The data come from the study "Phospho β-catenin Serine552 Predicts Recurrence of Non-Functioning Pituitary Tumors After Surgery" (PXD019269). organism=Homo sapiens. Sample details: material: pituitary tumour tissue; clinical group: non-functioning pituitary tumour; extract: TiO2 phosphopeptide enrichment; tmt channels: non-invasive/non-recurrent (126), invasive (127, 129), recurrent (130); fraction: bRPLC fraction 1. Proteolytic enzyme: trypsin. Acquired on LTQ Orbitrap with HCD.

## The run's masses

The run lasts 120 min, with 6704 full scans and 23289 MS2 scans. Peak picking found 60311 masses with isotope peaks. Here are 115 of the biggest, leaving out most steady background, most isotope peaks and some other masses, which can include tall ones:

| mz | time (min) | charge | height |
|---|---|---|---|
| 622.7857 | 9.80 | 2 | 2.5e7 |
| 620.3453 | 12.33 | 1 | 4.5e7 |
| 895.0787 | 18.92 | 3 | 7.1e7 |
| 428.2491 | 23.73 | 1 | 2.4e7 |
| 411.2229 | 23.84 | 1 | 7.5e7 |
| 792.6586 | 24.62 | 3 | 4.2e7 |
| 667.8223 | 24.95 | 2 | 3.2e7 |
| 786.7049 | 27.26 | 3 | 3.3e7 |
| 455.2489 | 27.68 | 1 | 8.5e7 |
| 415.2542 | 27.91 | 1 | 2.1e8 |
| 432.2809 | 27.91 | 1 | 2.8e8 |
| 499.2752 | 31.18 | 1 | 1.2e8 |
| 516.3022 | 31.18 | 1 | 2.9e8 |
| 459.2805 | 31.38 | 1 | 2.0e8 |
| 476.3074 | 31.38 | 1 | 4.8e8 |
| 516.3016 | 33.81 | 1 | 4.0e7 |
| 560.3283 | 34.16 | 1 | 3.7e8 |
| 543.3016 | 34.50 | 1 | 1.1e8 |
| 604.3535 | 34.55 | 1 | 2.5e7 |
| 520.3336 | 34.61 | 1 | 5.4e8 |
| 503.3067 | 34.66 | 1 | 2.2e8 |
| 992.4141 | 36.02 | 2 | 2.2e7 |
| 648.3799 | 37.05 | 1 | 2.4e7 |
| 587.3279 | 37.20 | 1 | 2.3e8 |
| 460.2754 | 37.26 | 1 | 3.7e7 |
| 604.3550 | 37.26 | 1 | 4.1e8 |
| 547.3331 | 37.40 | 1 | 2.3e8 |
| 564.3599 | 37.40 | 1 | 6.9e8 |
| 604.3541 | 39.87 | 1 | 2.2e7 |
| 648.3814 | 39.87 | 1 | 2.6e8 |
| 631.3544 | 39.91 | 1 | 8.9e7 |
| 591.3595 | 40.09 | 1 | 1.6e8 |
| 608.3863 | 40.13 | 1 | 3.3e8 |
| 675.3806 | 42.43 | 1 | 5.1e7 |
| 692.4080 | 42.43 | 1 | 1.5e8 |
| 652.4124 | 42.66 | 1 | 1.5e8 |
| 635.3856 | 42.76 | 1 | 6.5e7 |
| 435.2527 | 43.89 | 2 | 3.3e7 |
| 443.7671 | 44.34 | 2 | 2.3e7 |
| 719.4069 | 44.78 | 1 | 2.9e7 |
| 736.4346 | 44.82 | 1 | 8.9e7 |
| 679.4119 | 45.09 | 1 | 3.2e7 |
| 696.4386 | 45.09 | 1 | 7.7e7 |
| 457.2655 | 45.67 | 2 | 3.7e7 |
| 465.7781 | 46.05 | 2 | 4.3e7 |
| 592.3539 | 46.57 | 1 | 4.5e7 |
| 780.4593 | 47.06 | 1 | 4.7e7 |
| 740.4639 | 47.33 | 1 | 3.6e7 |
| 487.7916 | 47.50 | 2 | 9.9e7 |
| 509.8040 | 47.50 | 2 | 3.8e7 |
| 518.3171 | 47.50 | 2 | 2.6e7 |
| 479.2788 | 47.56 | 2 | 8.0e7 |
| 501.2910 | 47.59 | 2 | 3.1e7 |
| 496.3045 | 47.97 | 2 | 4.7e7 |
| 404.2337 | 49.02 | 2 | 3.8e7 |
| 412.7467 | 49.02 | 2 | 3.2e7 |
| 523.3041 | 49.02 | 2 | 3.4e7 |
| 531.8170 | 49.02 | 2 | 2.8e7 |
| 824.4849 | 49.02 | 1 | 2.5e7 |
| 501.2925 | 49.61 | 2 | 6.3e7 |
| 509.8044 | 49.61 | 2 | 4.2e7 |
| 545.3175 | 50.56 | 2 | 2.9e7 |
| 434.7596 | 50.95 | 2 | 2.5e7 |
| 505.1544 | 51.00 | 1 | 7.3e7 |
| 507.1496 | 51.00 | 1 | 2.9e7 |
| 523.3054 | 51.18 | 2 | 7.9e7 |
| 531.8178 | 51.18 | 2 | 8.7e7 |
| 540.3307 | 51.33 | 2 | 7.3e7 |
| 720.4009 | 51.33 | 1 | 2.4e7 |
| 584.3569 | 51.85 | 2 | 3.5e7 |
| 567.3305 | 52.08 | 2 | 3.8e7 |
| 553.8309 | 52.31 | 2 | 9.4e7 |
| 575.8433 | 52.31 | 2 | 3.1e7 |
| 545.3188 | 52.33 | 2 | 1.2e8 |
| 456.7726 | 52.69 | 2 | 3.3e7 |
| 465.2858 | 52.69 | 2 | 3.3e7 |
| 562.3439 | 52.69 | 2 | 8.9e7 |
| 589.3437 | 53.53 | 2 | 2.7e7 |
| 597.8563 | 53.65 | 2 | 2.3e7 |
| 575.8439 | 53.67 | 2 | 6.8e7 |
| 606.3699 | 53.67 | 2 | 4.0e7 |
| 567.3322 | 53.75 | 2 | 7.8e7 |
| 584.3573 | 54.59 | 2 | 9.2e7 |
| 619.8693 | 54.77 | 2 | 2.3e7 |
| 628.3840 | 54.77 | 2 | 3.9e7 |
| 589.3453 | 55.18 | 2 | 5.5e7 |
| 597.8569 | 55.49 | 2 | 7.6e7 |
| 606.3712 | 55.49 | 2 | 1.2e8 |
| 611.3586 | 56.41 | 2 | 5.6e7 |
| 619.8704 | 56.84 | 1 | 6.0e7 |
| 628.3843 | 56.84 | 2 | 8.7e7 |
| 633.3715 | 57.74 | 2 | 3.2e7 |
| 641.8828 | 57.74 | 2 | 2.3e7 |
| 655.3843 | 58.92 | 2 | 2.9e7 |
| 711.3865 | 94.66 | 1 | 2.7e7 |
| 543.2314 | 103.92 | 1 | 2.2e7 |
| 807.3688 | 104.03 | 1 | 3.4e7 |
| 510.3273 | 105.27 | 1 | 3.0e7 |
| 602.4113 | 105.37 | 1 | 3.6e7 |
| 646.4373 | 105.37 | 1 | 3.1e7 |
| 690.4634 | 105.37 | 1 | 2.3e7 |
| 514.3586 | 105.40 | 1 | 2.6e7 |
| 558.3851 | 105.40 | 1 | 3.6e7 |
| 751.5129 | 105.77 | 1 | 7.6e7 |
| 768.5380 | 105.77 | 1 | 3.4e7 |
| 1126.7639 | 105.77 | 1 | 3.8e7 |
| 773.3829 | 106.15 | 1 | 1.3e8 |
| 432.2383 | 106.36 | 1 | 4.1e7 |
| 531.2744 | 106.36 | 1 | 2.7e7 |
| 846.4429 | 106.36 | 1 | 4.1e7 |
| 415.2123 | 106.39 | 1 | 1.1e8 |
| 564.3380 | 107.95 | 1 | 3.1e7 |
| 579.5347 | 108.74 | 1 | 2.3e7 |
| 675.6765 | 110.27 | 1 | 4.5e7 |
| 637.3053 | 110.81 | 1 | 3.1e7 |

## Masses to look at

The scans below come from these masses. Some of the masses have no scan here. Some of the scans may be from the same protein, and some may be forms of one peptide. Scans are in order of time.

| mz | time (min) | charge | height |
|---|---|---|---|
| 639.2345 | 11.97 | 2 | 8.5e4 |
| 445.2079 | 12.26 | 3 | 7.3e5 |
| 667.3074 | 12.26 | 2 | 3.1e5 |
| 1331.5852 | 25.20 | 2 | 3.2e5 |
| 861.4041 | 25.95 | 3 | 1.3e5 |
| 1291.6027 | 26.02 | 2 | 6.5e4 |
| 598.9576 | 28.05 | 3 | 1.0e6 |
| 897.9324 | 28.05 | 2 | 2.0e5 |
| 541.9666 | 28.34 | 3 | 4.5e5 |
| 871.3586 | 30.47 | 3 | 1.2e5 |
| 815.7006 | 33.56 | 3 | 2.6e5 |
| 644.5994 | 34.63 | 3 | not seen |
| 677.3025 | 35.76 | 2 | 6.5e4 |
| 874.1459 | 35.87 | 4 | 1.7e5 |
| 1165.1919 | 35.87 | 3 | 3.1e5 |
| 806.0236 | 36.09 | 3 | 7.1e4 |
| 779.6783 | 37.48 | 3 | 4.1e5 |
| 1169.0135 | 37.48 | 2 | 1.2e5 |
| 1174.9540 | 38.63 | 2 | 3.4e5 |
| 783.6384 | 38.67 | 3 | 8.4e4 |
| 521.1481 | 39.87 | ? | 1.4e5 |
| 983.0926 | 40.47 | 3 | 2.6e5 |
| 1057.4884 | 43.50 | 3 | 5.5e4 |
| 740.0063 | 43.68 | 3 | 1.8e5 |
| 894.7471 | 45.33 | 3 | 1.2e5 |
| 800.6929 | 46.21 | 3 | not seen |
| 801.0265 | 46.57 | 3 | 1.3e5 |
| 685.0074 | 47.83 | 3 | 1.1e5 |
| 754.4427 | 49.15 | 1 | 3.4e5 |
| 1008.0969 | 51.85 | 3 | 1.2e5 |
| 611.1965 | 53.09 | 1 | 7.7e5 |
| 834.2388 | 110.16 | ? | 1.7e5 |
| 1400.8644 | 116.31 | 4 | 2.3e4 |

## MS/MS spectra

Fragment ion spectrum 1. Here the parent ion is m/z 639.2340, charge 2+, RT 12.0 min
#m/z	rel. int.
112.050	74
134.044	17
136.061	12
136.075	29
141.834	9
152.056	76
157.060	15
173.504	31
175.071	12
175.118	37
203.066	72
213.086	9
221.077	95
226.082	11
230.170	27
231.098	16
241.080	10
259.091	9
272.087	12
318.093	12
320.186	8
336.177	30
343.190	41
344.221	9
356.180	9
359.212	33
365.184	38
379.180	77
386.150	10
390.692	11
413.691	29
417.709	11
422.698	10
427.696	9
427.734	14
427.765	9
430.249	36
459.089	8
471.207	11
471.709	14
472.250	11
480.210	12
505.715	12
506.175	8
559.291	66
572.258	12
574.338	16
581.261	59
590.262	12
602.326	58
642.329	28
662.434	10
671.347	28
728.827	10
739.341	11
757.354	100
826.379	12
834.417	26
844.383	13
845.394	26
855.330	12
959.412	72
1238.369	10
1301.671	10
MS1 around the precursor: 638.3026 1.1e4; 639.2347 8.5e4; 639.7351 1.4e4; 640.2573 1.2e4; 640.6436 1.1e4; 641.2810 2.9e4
Sequence: [+229.1629]-EAET[+79.9663]DSDSD
How sure: secure
Could also be: nothing close
Protein: U5 small nuclear ribonucleoprotein 200 kDa helicase (SNRNP200, O75643)
Matched peaks: 134.04 = y1 | 203.07 = y2-H2O | 221.08 = y2 | 230.17 = tag ion | 318.09 = y3-H2O | 359.21 = b1 | 430.25 = b2 | 559.29 = b3 | 642.33 = b4-H3PO4 | 757.35 = b5-H3PO4 | 844.38 = b6-H3PO4 | 855.33 = b5 | 959.41 = b7-H3PO4

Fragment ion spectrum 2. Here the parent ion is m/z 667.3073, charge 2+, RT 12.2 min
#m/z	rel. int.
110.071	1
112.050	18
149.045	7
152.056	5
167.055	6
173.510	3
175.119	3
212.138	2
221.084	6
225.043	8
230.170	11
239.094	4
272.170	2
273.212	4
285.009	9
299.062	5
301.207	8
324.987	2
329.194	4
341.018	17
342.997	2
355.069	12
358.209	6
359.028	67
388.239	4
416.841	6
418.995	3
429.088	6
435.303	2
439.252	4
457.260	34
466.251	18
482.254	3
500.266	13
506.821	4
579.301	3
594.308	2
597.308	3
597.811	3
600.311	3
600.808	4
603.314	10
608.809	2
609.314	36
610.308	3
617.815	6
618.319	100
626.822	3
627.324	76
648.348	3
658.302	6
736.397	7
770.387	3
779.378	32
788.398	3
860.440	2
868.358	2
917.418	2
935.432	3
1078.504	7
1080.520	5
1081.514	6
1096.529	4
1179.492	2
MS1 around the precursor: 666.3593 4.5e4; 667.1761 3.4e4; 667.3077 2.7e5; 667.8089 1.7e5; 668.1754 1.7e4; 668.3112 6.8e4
Sequence: [+229.1629]-ASS[+79.9663]PSEHGPR
How sure: secure
Could also be: nothing close
Protein: Three-prime repair exonuclease 1 (TREX1, Q9NSU2)
Matched peaks: 110.07 = immonium H | 175.12 = y1 | 230.17 = tag ion | 272.17 = y2 | 273.21 = a1 | 301.21 = b1 | 329.19 = y3 | 388.24 = b2 | 457.26 = b3-H3PO4 | 466.25 = y4 | 618.32 = precursor-H3PO4^2 | 658.30 = precursor-H2O^2 | 770.39 = b6-H3PO4 | 779.38 = y7 | 868.36 = b6 | 935.43 = y9-H3PO4

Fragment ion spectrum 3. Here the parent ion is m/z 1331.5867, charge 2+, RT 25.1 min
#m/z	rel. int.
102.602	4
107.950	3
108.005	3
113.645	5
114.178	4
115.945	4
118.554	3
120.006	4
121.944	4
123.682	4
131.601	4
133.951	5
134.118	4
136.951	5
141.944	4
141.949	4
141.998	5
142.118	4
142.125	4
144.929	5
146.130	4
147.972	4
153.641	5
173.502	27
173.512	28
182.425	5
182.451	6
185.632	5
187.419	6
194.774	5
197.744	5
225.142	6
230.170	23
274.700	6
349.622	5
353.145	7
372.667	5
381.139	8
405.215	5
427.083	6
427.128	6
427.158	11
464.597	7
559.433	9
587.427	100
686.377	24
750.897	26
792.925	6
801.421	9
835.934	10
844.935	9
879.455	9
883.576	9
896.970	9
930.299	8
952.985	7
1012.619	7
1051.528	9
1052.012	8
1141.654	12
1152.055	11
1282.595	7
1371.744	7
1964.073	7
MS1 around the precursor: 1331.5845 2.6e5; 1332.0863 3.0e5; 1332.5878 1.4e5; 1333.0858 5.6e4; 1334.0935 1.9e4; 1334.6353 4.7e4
Sequence: [+229.1629]-K[+229.1629]PAQEETEETSS[+79.9663]QESAEED
How sure: uncertain
Could also be: [+229.1629]-K[+229.1629]PAQEETEETS[+79.9663]SQESAEED [outside chance]; [+229.1629]-K[+229.1629]PAQEETEETSSQES[+79.9663]AEED [outside chance]
Same sequence; the site is what is uncertain.
Protein: High mobility group protein HMGI-C (HMGA2, P52926)
Matched peaks, assuming the first: 230.17 = tag ion | 559.43 = a1 | 587.43 = b1 | 750.90 = b9^2 | 801.42 = b10^2 | 835.93 = b11-H2O^2 | 844.94 = b11^2 | 879.46 = b12-H3PO4^2 | 883.58 = b4 | 1012.62 = b5 | 1141.65 = b6 | 1282.60 = precursor-H3PO4^2 | 1371.74 = b8

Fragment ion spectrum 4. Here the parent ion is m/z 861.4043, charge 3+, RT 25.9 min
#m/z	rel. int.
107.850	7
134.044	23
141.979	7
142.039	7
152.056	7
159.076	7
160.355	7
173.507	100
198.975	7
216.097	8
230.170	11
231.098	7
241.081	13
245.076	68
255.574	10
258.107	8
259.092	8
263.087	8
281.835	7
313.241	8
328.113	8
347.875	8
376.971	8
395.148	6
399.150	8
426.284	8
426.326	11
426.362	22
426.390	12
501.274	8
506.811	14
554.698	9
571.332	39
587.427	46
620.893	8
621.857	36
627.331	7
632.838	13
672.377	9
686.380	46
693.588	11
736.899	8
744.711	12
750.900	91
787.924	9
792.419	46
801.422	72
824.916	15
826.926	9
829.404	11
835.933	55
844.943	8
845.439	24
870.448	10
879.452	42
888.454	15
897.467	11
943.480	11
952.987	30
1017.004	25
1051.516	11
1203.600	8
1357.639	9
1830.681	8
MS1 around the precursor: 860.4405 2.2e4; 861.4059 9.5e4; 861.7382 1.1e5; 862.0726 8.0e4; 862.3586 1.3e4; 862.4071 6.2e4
Sequence: [+229.1629]-K[+229.1629]PAQEETEETSSQESAEED
How sure: secure
Could also be: nothing close
Protein: High mobility group protein HMGI-C (HMGA2, P52926)
Matched peaks: 134.04 = y1 | 159.08 = int(SA) | 216.10 = int(SQ) | 230.17 = tag ion | 231.10 = int(ET) | 241.08 = int(EE-H2O) | 245.08 = y2-H2O | 258.11 = int(QE) | 259.09 = int(EE) | 263.09 = y2 | 506.81 = b5^2 | 571.33 = b6^2 | 587.43 = b1 | 621.86 = b7^2 | 686.38 = b8^2 | 750.90 = b9^2 | 792.42 = b10-H2O^2 | 801.42 = b10^2 | 835.93 = b11-H2O^2 | 844.94 = b11^2 | 879.45 = b12-H2O^2 | 888.45 = b12^2 | 943.48 = b13-H2O^2 | 1017.00 = b14^2 | 1051.52 = b15-H2O^2

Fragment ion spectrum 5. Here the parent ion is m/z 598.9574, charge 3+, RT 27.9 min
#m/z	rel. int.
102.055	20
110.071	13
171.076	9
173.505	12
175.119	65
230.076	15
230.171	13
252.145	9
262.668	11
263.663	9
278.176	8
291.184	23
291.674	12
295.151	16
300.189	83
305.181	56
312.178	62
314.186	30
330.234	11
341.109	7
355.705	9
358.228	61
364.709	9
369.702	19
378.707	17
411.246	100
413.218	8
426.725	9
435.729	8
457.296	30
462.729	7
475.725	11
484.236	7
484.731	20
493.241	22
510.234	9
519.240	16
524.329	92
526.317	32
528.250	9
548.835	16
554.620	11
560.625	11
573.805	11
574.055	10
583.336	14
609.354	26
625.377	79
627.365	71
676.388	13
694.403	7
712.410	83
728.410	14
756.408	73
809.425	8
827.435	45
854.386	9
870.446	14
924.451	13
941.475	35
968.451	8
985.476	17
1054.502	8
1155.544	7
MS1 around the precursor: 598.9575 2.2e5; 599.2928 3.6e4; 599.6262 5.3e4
Sequence: [+229.1629]-QVS[+79.9663]TENDSTLVHR
How sure: probable
Could also be: nothing close
Protein: E3 ubiquitin-protein ligase MYCBP2 (MYCBP2, O75592)
Matched peaks: 102.06 = immonium E | 110.07 = immonium H | 175.12 = y1 | 230.08 = int(ND) | 230.17 = tag ion | 262.67 = y4^2 | 295.15 = y2-NH3 | 312.18 = y2 | 330.23 = a1 | 358.23 = b1 | 411.25 = y3 | 457.30 = b2 | 462.73 = y8-NH3^2 | 524.33 = y4 | 526.32 = b3-H3PO4 | 625.38 = y5 | 627.37 = b4-H3PO4 | 694.40 = y6-H2O | 712.41 = y6 | 756.41 = b5-H3PO4 | 809.43 = y7-H2O | 827.44 = y7 | 854.39 = b5 | 870.45 = b6-H3PO4 | 924.45 = y8-NH3 | 941.48 = y8 | 985.48 = b7-H3PO4

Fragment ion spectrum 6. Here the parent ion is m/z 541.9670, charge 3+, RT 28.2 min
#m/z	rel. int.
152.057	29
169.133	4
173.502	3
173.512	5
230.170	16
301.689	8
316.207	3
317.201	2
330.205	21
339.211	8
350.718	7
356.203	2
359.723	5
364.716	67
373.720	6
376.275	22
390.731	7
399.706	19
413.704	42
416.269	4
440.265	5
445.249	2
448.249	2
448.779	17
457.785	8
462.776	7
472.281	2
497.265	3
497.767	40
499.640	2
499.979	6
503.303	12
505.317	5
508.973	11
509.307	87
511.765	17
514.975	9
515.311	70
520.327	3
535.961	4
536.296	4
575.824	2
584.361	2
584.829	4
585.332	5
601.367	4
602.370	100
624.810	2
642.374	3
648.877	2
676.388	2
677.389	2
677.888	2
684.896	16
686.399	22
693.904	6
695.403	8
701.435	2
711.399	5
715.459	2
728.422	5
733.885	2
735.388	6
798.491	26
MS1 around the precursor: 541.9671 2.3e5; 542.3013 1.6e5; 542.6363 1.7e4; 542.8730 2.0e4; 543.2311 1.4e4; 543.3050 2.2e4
Sequence: [+229.1629]-SVSRS[+79.9663]PVPEK[+229.1629]
How sure: secure
Could also be: nothing close
Protein: Serine/arginine-rich splicing factor 5 (SRSF5, Q13243)
Matched peaks: 230.17 = tag ion | 301.69 = y3^2 | 317.20 = b1 | 330.21 = b4^2 | 364.72 = b5-H3PO4^2 | 376.28 = y1 | 413.70 = b5^2 | 416.27 = b2 | 462.78 = b7-H3PO4^2 | 503.30 = b3 | 505.32 = y2 | 509.31 = precursor-H3PO4^3 | 511.77 = b7^2 | 535.96 = precursor-H2O^3 | 536.30 = precursor-NH3^3 | 575.82 = b9-H3PO4^2 | 584.36 = y3-H2O | 602.37 = y3 | 624.81 = b9^2 | 642.37 = b4-NH3 | 701.44 = y4 | 728.42 = b5-H3PO4 | 798.49 = y5

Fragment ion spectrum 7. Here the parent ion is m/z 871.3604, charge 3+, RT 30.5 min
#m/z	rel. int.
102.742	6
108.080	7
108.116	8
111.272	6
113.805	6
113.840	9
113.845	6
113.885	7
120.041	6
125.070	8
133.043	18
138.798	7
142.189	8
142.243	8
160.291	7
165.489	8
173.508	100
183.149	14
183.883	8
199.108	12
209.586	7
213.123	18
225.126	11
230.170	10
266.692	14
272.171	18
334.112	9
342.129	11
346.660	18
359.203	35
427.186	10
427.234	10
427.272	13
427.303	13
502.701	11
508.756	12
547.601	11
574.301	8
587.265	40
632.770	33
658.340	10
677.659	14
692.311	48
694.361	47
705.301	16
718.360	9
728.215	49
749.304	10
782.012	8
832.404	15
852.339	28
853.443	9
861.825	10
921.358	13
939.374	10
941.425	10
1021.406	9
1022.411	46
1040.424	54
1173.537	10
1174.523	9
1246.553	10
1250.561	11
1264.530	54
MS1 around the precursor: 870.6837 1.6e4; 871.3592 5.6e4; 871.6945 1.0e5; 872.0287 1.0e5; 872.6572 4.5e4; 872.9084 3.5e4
Sequence: [+229.1629]-DM[+15.9949]AEC[+57.0215]STPLPEDC[+57.0215]S[+79.9663]PTHSPR
How sure: probable
Could also be: nothing close
Protein: A-kinase anchor protein 13 (AKAP13, Q12802)
Matched peaks: 133.04 = immonium C(cam) | 230.17 = tag ion | 272.17 = y2 | 342.13 = int(PED) | 359.20 = y3 | 632.77 = y11-H3PO4^2 | 692.31 = b4 | 694.36 = y6 | 852.34 = b5 | 921.36 = b6-H2O | 939.37 = b6 | 1022.41 = b7-H2O | 1040.42 = b7 | 1250.56 = b9 | 1264.53 = y11-H3PO4

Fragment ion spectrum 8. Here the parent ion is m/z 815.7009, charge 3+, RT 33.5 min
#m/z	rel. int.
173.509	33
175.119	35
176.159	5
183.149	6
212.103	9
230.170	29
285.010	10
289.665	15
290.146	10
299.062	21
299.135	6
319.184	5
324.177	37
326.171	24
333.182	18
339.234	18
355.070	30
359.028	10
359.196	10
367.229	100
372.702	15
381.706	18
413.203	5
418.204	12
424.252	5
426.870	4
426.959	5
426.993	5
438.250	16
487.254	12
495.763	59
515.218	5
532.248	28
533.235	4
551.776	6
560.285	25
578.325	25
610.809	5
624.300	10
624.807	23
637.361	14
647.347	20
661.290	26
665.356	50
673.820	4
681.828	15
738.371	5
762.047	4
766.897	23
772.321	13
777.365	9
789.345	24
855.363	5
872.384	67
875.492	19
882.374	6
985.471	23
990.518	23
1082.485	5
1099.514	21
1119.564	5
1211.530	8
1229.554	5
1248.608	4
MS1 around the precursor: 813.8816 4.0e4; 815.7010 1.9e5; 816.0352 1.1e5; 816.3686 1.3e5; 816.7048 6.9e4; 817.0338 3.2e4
Sequence: [+229.1629]-HPNSPLDEENLT[+79.9663]QENQDR
How sure: secure
Could also be: nothing close
Protein: Alpha-1-antichymotrypsin (SERPINA3, P01011)
Matched peaks: 175.12 = y1 | 212.10 = int(PN) | 230.17 = tag ion | 289.67 = b3^2 | 290.15 = y2 | 299.14 = int(PNS) | 324.18 = b4-H2O^2 | 326.17 = int(PLD) | 333.18 = b4^2 | 339.23 = a1 | 367.23 = b1 | 372.70 = b5-H2O^2 | 381.71 = b5^2 | 413.20 = int(SPLD) | 418.20 = y3 | 438.25 = b6^2 | 487.25 = b7-NH3^2 | 495.76 = b7^2 | 515.22 = y4-NH3 | 532.25 = y4 | 551.78 = b8-NH3^2 | 560.29 = b8^2 | 578.33 = b3 | 624.30 = int(PNSPLD) | 624.81 = b9^2 | 637.36 = a4 | 647.35 = b4-H2O | 661.29 = y5 | 665.36 = b4 | 681.83 = b10^2 | 738.37 = b11^2 | 772.32 = y6-NH3 | 789.35 = y6 | 872.38 = y7-H3PO4 | 875.49 = b6 | 985.47 = y8-H3PO4 | 990.52 = b7 | 1099.51 = y9-H3PO4 | 1119.56 = b8 | 1248.61 = b9

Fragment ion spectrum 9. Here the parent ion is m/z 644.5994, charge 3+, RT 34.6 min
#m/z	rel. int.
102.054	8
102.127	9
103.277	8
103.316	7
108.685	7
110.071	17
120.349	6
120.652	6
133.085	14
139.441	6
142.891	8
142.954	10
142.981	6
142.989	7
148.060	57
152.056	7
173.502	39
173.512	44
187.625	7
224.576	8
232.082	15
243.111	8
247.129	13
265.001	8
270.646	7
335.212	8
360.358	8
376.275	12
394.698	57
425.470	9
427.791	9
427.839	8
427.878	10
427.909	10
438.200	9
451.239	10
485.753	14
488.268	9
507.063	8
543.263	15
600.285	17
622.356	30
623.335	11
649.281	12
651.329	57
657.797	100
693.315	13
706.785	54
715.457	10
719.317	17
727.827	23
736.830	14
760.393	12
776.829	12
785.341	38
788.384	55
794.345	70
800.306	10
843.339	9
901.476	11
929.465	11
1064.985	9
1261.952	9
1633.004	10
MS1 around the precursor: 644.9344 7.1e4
Sequence: [+229.1629]-GSNYHLS[+79.9663]DNDASDVE
How sure: secure
Could also be: nothing close
Protein: Proton myo-inositol cotransporter (SLC2A13, Q96QE2)
Matched peaks: 102.05 = immonium E | 110.07 = immonium H | 148.06 = y1 | 247.13 = y2 | 394.70 = b5^2 | 451.24 = b6^2 | 485.75 = b7-H3PO4^2 | 488.27 = b3 | 543.26 = b8-H3PO4^2 | 600.29 = b9-H3PO4^2 | 623.34 = a4 | 649.28 = b9^2 | 651.33 = b4 | 657.80 = b10-H3PO4^2 | 693.32 = b11-H3PO4^2 | 706.79 = b10^2 | 736.83 = b12-H3PO4^2 | 760.39 = a5 | 776.83 = b12-H2O^2 | 788.38 = b5 | 794.35 = b13-H3PO4^2 | 843.34 = b13^2 | 901.48 = b6

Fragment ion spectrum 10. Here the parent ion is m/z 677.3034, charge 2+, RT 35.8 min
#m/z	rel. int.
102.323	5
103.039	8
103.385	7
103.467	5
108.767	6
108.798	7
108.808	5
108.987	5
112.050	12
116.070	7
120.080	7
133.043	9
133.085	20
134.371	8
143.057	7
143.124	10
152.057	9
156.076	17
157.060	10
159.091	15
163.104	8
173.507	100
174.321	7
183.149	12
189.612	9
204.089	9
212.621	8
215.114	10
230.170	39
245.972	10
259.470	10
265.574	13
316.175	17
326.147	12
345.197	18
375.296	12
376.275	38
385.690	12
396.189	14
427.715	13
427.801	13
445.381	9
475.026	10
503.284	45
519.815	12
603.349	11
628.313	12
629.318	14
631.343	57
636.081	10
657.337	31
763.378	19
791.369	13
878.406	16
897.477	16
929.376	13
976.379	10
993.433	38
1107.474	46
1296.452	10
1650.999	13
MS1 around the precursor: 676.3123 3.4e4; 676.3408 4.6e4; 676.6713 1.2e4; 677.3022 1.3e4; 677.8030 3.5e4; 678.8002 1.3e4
Sequence: [+229.1629]-LC[+57.0215]QC[+57.0215]SDNID
How sure: secure
Could also be: nothing close
Protein: Laminin subunit gamma-1 (LAMC1, P11047)
Matched peaks: 133.04 = immonium C(cam) | 230.17 = tag ion | 503.28 = b2 | 603.35 = a3 | 631.34 = b3 | 763.38 = a4 | 791.37 = b4 | 878.41 = b5 | 993.43 = b6 | 1107.47 = b7

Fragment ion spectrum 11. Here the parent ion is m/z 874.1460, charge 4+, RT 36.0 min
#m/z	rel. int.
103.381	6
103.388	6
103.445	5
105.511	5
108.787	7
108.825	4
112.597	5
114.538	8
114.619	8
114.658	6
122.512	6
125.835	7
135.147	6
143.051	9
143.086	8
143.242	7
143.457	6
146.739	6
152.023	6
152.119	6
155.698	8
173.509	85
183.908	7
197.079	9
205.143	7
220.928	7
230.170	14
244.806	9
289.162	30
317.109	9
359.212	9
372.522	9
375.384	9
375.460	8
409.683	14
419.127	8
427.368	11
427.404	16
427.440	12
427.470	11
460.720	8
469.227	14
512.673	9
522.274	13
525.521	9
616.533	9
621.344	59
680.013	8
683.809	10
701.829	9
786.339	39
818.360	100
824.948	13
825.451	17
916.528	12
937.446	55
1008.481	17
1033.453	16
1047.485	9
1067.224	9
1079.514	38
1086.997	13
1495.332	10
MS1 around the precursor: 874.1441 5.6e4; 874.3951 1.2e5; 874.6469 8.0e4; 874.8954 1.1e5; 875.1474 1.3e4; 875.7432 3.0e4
Sequence: [+229.1629]-EYVSNDAAQS[+79.9663]DDEEK[+229.1629]LQSQPTDTDGGR
How sure: probable
Could also be: [+229.1629]-EYVSNDAAQSDDEEK[+229.1629]LQS[+79.9663]QPTDTDGGR [outside chance]
Same sequence; the site is what is uncertain.
Protein: WD repeat-containing protein 44 (WDR44, Q5JSH3)
Matched peaks, assuming the first: 230.17 = tag ion | 289.16 = y3 | 317.11 = int(SND) | 359.21 = b1 | 409.68 = y8^2 | 522.27 = b2 | 621.34 = b3 | 818.36 = y8 | 937.45 = b6 | 1008.48 = b7 | 1033.45 = y10 | 1079.51 = b8

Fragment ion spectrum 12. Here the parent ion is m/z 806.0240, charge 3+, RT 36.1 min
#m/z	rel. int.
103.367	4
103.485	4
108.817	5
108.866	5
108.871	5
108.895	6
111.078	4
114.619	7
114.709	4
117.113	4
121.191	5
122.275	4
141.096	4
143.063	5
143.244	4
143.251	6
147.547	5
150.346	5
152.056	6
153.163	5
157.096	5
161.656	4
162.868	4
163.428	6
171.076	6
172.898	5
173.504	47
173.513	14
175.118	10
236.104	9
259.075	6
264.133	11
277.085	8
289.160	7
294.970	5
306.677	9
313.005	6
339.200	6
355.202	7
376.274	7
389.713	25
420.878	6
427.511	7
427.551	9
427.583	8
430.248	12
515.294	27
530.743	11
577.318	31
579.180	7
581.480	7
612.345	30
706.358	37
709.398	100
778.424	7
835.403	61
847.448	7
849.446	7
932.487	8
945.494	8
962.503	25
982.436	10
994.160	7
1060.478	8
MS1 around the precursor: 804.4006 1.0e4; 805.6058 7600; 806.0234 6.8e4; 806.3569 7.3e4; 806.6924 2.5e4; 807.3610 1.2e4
Sequence: [+229.1629]-EAFEEM[+15.9949]EGTSPSS[+79.9663]PPPSGVR
How sure: secure
Could also be: nothing close
Protein: Tensin-1 (TNS1, Q9HBL0)
Matched peaks: 157.10 = int(GV) | 175.12 = y1 | 259.08 = int(EM[+15.9949]-H2O) | 277.09 = int(EM[+15.9949]) | 306.68 = y6^2 | 355.20 = y7^2 | 389.71 = y8-H3PO4^2 | 430.25 = b2 | 515.29 = y5 | 530.74 = y10^2 | 577.32 = b3 | 612.35 = y6 | 706.36 = b4 | 709.40 = y7 | 778.42 = y8-H3PO4 | 835.40 = b5 | 962.50 = y10-H3PO4 | 982.44 = b6 | 1060.48 = y10

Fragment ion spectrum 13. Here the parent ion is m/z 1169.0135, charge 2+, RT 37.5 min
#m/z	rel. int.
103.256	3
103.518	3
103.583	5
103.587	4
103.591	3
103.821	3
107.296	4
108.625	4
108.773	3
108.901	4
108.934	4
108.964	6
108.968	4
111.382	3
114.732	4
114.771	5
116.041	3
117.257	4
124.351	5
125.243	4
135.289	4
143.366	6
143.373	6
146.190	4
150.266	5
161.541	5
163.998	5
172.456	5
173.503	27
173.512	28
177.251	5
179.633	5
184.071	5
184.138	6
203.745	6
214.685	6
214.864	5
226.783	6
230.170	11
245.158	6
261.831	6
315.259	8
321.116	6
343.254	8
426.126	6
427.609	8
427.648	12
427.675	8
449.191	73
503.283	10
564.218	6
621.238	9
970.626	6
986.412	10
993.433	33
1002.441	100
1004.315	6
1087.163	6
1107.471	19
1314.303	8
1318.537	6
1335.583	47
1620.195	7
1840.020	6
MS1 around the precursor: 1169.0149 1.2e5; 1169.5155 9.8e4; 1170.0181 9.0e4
Compared with scan 10, the neutral mass is about 983.42 Da heavier. Shared peaks include scan 10's b2, b6 and b7.
Sequence: [+229.1629]-LC[+57.0215]QC[+57.0215]SDNIDPNAVGN[+0.9840]C[+57.0215]NR
How sure: probable
Could also be: nothing close
Protein: Laminin subunit gamma-1 (LAMC1, P11047)
Matched peaks: 230.17 = tag ion | 315.26 = a1 | 343.25 = b1 | 449.19 = y3 | 503.28 = b2 | 564.22 = y4 | 621.24 = y5 | 993.43 = b6 | 1002.44 = y9 | 1107.47 = b7 | 1335.58 = b9

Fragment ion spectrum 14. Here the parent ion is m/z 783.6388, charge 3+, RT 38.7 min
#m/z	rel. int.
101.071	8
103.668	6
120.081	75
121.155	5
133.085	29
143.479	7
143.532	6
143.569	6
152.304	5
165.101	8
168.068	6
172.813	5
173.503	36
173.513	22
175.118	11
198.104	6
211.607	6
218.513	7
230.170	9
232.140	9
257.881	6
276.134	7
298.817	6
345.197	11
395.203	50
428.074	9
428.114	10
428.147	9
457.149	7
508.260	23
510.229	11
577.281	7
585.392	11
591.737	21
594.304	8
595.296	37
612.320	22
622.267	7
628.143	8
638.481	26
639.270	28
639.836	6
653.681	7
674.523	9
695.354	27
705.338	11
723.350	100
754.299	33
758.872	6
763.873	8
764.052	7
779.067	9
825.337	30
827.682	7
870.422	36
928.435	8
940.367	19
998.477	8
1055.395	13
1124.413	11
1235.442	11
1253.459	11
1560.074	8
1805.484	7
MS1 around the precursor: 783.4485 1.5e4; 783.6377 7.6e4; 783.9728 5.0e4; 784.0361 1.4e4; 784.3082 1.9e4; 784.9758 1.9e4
Sequence: [+229.1629]-DYSQFQES[+79.9663]DDADEDYGR
How sure: secure
Could also be: nothing close
Protein: Nuclear ubiquitous casein and cyclin-dependent kinase substrate 1 (NUCKS1, Q9H1E3)
Matched peaks: 101.07 = immonium Q | 120.08 = immonium F | 175.12 = y1 | 198.10 = y3^2 | 230.17 = tag ion | 232.14 = y2 | 276.13 = int(QF) | 345.20 = b1 | 395.20 = y3 | 508.26 = b2 | 510.23 = y4 | 577.28 = b3-H2O | 595.30 = b3 | 639.27 = y5 | 695.35 = a4 | 705.34 = b4-H2O | 723.35 = b4 | 754.30 = y6 | 825.34 = y7 | 870.42 = b5 | 940.37 = y8 | 998.48 = b6 | 1055.40 = y9 | 1124.41 = y10-H3PO4 | 1253.46 = y11-H3PO4

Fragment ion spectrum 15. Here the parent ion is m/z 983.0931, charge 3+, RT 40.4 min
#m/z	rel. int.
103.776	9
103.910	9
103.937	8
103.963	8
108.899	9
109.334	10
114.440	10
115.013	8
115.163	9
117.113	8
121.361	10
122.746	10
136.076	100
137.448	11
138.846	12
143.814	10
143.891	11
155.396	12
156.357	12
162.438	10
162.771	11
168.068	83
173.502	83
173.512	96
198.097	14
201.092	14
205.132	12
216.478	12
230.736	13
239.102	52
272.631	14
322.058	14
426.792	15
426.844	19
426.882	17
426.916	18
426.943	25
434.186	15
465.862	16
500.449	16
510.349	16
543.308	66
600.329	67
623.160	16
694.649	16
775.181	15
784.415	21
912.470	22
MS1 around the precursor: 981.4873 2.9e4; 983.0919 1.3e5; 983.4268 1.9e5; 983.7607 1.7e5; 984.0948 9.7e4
Sequence: [+229.1629]-QGGAGPSQGSGGGTGGSVYTEDNDDDLYG
How sure: uncertain
Could also be: nothing close
Protein: Transitional endoplasmic reticulum ATPase (VCP, P55072), if the peptide is right
Matched peaks: 136.08 = immonium Y | 239.10 = y2 | 543.31 = b4 | 600.33 = b5 | 784.42 = b7 | 912.47 = b8

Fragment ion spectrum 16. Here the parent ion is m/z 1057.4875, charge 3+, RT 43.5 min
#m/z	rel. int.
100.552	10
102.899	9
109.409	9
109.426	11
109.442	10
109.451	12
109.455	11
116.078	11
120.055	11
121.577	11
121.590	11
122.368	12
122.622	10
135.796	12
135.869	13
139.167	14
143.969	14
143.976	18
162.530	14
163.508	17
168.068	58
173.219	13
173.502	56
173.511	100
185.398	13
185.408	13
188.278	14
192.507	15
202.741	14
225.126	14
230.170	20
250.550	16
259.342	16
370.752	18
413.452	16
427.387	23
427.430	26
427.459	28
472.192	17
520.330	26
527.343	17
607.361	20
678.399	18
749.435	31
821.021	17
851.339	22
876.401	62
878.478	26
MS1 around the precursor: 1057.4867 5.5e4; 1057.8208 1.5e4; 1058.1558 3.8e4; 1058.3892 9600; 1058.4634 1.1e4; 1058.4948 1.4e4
Sequence: [+229.1629]-SK[+229.1629]FDS[+79.9663]DEEEEDTENVEAASSGK[+229.1629]
How sure: uncertain
Could also be: [+229.1629]-S[+79.9663]K[+229.1629]FDSDEEEEDTENVEAASSGK[+229.1629] [outside chance]
Same sequence; the site is what is uncertain.
Protein: Arginine/serine-rich protein PNISR (PNISR, Q8TF01)
Matched peaks, assuming the first: 230.17 = tag ion | 520.33 = y3 | 607.36 = y4 | 678.40 = y5 | 749.44 = y6 | 876.40 = b11-H3PO4^2 | 878.48 = y7

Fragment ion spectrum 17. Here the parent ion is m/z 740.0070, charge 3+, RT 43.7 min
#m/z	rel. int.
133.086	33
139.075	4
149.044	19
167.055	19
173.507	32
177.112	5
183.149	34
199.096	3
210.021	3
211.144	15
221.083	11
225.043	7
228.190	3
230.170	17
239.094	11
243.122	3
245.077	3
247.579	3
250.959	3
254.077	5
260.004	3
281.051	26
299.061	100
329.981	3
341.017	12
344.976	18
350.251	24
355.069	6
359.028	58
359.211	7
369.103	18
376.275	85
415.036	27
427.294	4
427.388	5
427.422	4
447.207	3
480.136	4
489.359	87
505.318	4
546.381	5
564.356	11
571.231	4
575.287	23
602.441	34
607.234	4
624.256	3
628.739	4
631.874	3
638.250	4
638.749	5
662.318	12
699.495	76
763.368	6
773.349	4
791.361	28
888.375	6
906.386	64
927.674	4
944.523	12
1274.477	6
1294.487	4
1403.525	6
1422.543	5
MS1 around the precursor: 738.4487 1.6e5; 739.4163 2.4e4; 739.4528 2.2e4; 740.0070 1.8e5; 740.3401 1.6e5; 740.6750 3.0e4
Sequence: [+229.1629]-ESESEDSS[+79.9663]DDEPLIK[+229.1629]
How sure: favoured
Could also be: [+229.1629]-ESESEDS[+79.9663]SDDEPLIK[+229.1629] [outside chance]
Same sequence; the site is what is uncertain.
Protein: Protein DEK (DEK, P35659)
Matched peaks, assuming the first: 183.15 = int(PL-CO) | 211.14 = int(PL) | 230.17 = tag ion | 245.08 = int(ED) | 350.25 = y4^2 | 359.21 = b1 | 376.28 = y1 | 489.36 = y2 | 575.29 = b3 | 602.44 = y3 | 662.32 = b4 | 699.50 = y4 | 763.37 = a5 | 773.35 = b5-H2O | 791.36 = b5 | 888.38 = b6-H2O | 906.39 = b6

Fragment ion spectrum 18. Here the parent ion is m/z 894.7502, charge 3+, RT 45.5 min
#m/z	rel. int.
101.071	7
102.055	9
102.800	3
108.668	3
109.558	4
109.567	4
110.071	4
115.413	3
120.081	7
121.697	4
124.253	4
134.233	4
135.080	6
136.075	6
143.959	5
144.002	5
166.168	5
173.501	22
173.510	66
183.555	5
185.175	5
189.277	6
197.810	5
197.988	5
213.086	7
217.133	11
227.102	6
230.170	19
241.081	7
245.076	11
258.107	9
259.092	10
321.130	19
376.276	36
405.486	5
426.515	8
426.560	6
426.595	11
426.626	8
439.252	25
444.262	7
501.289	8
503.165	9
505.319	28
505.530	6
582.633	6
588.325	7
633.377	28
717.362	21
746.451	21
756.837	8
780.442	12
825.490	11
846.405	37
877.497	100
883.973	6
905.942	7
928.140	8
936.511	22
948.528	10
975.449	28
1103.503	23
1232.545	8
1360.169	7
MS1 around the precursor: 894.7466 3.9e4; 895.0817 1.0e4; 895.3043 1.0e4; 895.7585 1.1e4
Sequence: [+229.1629]-DVGSEEEQEEEDEAPFQEK[+229.1629]
How sure: secure
Could also be: nothing close
Protein: Nuclear ubiquitous casein and cyclin-dependent kinase substrate 1 (NUCKS1, Q9H1E3)
Matched peaks: 101.07 = immonium Q | 102.06 = immonium E | 120.08 = immonium F | 230.17 = tag ion | 241.08 = int(EE-H2O) | 245.08 = int(ED) | 258.11 = int(EQ) | 259.09 = int(EE) | 376.28 = y1 | 439.25 = y5^2 | 444.26 = b2 | 501.29 = b3 | 503.17 = int(EEED) | 505.32 = y2 | 588.33 = b4 | 633.38 = y3 | 717.36 = b5 | 780.44 = y4 | 846.41 = b6 | 877.50 = y5 | 948.53 = y6 | 975.45 = b7 | 1103.50 = b8 | 1232.55 = b9

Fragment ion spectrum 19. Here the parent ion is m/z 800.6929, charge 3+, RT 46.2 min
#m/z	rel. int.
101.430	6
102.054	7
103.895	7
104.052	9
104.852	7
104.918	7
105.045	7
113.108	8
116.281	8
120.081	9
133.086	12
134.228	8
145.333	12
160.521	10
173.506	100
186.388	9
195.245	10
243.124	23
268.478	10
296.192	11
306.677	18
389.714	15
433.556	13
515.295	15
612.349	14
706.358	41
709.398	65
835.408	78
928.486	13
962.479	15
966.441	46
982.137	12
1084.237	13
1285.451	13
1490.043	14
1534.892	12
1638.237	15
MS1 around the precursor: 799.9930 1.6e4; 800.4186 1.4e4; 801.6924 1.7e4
Against scan 12, the neutral mass is about 15.99 Da lighter. The peaks in common include that scan's b4, b5, y5, y6, y6^2 and y7. Shifted by that mass: scan 12's b6 to 966.44.
Sequence: [+229.1629]-EAFEEMEGTSPSS[+79.9663]PPPSGVR
How sure: favoured
Could also be: [+229.1629]-EAFEEMEGTS[+79.9663]PSSPPPSGVR [outside chance]
Same sequence; the site is what is uncertain.
Protein: Tensin-1 (TNS1, Q9HBL0)
Matched peaks, assuming the first: 102.05 = immonium E | 104.05 = immonium M | 120.08 = immonium F | 306.68 = y6^2 | 389.71 = y8-H3PO4^2 | 515.30 = y5 | 612.35 = y6 | 706.36 = b4 | 709.40 = y7 | 835.41 = b5 | 966.44 = b6

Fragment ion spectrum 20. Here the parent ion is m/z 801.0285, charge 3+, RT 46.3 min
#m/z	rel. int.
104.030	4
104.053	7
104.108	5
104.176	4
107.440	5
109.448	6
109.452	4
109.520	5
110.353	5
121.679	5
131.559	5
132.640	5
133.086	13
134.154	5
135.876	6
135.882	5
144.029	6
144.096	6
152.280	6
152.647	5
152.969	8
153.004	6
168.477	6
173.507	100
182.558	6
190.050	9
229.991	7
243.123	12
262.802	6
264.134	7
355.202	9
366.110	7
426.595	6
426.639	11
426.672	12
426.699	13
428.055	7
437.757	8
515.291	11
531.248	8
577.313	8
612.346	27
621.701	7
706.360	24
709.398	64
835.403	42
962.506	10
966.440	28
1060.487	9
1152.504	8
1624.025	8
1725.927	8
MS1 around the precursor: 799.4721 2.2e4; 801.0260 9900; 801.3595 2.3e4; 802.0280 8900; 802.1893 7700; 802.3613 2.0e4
Sequence: [+229.1629]-EAFEEMEGTSPSS[+79.9663]PPPSGVR as its M+1 isotope
How sure: favoured
Could also be: [+229.1629]-EAFEEMEGTSPS[+79.9663]SPPPSGVR as its M+1 isotope [outside chance]
Same sequence; the site is what is uncertain.
Protein: Tensin-1 (TNS1, Q9HBL0)
Matched peaks, assuming the first: 104.05 = immonium M | 355.20 = y7^2 | 515.29 = y5 | 577.31 = b3 | 612.35 = y6 | 706.36 = b4 | 709.40 = y7 | 835.40 = b5 | 962.51 = y10-H3PO4 | 966.44 = b6 | 1060.49 = y10 | 1152.50 = b8

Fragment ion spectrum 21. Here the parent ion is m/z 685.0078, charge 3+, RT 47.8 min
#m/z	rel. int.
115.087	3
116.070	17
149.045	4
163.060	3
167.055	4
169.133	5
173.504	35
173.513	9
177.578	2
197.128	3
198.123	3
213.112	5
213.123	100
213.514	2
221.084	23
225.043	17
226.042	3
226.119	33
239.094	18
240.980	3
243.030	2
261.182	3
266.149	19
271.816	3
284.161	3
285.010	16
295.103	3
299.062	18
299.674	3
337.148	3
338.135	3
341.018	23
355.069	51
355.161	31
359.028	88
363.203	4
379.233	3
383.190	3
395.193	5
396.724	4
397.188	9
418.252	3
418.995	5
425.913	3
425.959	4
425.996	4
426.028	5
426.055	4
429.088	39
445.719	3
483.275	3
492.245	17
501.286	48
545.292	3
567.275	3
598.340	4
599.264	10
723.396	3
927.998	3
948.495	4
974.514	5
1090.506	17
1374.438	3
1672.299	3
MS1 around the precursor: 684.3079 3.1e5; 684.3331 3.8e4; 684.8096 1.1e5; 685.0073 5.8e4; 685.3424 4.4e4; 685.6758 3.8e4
Sequence: [+229.1629]-STT[+79.9663]PPPAEPVSLPQEPP
How sure: probable
Could also be: nothing close
Protein: Ras GTPase-activating protein-binding protein 2 (G3BP2, Q9UN86)
Matched peaks: 116.07 = y1 | 213.12 = y2 | 266.15 = int(PPA) | 284.16 = int(PVS) | 337.15 = int(PQE-H2O) | 355.16 = int(PQE) | 363.20 = int(PPPA) | 395.19 = int(PPAE) | 418.25 = b2 | 492.25 = int(PPPAE) | 501.29 = b3-H3PO4 | 567.28 = y5 | 598.34 = b4-H3PO4 | 599.26 = b3 | 1090.51 = b8

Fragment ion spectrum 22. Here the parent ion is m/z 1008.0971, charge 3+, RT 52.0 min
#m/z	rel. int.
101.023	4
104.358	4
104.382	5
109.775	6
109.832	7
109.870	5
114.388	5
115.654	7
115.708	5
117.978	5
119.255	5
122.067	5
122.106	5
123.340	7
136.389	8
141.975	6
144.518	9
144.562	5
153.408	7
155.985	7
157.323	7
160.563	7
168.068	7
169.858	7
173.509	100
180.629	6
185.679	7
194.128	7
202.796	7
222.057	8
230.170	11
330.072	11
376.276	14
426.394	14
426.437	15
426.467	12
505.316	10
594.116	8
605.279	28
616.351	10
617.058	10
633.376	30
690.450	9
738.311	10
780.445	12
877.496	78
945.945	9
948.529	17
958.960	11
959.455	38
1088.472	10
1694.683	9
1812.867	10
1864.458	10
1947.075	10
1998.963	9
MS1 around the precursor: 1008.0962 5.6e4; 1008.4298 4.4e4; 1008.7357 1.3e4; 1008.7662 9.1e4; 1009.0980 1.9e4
Relative to scan 18, this peptide measures about 340.04 Da heavier. Recurring here: that scan's y1, y2, y3, y4, y5 and y6.
Sequence: [+229.1629]-MEDVGS[+79.9663]EEEQEEEDEAPFQEK[+229.1629]
How sure: probable
Could also be: nothing close
Protein: Nuclear ubiquitous casein and cyclin-dependent kinase substrate 1 (NUCKS1, Q9H1E3)
Matched peaks: 230.17 = tag ion | 376.28 = y1 | 505.32 = y2 | 605.28 = b3 | 616.35 = y3-NH3 | 633.38 = y3 | 780.45 = y4 | 877.50 = y5 | 948.53 = y6 | 1088.47 = b8-H3PO4

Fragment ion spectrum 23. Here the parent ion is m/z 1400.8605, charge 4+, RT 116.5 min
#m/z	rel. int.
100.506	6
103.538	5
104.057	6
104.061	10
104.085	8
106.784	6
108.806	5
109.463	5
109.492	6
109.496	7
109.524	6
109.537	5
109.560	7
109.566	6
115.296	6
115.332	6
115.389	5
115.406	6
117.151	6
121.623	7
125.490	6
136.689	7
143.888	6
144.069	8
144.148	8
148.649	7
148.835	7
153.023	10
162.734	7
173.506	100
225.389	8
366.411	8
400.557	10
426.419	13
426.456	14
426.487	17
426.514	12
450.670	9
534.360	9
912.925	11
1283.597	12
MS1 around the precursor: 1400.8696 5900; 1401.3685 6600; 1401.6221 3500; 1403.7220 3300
Sequence: none found

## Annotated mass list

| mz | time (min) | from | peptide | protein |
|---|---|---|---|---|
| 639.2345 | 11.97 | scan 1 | [+229.1629]-EAET[+79.9663]DSDSD | SNRNP200 |
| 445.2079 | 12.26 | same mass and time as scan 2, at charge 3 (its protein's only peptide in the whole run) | [+229.1629]-ASS[+79.9663]PSEHGPR | TREX1 (rests on one peptide) |
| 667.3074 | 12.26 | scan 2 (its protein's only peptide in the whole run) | [+229.1629]-ASS[+79.9663]PSEHGPR | TREX1 (rests on one peptide) |
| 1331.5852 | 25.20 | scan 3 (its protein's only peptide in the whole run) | [+229.1629]-K[+229.1629]PAQEETEETSS[+79.9663]QESAEED (site uncertain) | HMGA2 (rests on one peptide) |
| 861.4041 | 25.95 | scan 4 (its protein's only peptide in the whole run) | [+229.1629]-K[+229.1629]PAQEETEETSSQESAEED | HMGA2 (rests on one peptide) |
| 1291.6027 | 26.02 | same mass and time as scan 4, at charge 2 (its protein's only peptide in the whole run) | [+229.1629]-K[+229.1629]PAQEETEETSSQESAEED | HMGA2 (rests on one peptide) |
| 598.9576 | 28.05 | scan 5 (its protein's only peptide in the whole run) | [+229.1629]-QVS[+79.9663]TENDSTLVHR | MYCBP2 (rests on one peptide) |
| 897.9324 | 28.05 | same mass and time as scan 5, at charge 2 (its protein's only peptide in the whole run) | [+229.1629]-QVS[+79.9663]TENDSTLVHR | MYCBP2 (rests on one peptide) |
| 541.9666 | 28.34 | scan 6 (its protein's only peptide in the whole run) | [+229.1629]-SVSRS[+79.9663]PVPEK[+229.1629] | SRSF5 (rests on one peptide) |
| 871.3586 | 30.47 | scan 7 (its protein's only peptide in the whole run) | [+229.1629]-DM[+15.9949]AEC[+57.0215]STPLPEDC[+57.0215]S[+79.9663]PTHSPR | AKAP13 (rests on one peptide) |
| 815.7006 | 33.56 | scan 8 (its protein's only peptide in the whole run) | [+229.1629]-HPNSPLDEENLT[+79.9663]QENQDR | SERPINA3 (rests on one peptide) |
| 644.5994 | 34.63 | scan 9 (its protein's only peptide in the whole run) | [+229.1629]-GSNYHLS[+79.9663]DNDASDVE | SLC2A13 (rests on one peptide) |
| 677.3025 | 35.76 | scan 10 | [+229.1629]-LC[+57.0215]QC[+57.0215]SDNID | LAMC1 |
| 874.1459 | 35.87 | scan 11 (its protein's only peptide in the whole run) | [+229.1629]-EYVSNDAAQS[+79.9663]DDEEK[+229.1629]LQSQPTDTDGGR (site uncertain) | WDR44 (rests on one peptide) |
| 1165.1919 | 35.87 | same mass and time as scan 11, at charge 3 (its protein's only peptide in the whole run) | [+229.1629]-EYVSNDAAQS[+79.9663]DDEEK[+229.1629]LQSQPTDTDGGR (site uncertain) | WDR44 (rests on one peptide) |
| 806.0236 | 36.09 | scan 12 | [+229.1629]-EAFEEM[+15.9949]EGTSPSS[+79.9663]PPPSGVR | TNS1 |
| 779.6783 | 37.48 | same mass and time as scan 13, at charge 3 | [+229.1629]-LC[+57.0215]QC[+57.0215]SDNIDPNAVGN[+0.9840]C[+57.0215]NR | LAMC1 |
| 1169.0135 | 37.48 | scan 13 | [+229.1629]-LC[+57.0215]QC[+57.0215]SDNIDPNAVGN[+0.9840]C[+57.0215]NR | LAMC1 |
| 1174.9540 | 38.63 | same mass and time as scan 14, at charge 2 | [+229.1629]-DYSQFQES[+79.9663]DDADEDYGR | NUCKS1 |
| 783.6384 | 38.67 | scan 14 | [+229.1629]-DYSQFQES[+79.9663]DDADEDYGR | NUCKS1 |
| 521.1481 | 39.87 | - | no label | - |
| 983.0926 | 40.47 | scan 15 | [+229.1629]-QGGAGPSQGSGGGTGGSVYTEDNDDDLYG (uncertain) | VCP, if the peptide is right |
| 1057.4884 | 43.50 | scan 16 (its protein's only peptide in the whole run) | [+229.1629]-SK[+229.1629]FDS[+79.9663]DEEEEDTENVEAASSGK[+229.1629] (site uncertain) | PNISR (rests on one peptide) |
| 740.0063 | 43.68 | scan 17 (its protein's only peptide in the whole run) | [+229.1629]-ESESEDSS[+79.9663]DDEPLIK[+229.1629] (site uncertain) | DEK (rests on one peptide) |
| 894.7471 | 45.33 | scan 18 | [+229.1629]-DVGSEEEQEEEDEAPFQEK[+229.1629] | NUCKS1 |
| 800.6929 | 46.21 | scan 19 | [+229.1629]-EAFEEMEGTSPSS[+79.9663]PPPSGVR (site uncertain) | TNS1 |
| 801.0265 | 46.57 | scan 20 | [+229.1629]-EAFEEMEGTSPSS[+79.9663]PPPSGVR as its M+1 isotope (site uncertain) | TNS1 |
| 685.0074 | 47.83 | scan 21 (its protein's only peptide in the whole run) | [+229.1629]-STT[+79.9663]PPPAEPVSLPQEPP | G3BP2 (rests on one peptide) |
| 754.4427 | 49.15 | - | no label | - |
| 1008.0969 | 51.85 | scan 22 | [+229.1629]-MEDVGS[+79.9663]EEEQEEEDEAPFQEK[+229.1629] | NUCKS1 |
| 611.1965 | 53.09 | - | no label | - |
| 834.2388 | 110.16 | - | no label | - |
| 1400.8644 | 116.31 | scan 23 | no label | - |

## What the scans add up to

- Scans 10 and 13: 2 peptides of Laminin subunit gamma-1 (LAMC1, P11047). These scans cover residues 827-844 of its 1609 residues.
- Scans 14, 18 and 22: 3 peptides of Nuclear ubiquitous casein and cyclin-dependent kinase substrate 1 (NUCKS1, Q9H1E3). These scans cover residues 12-28 and 108-128 of its 243 residues.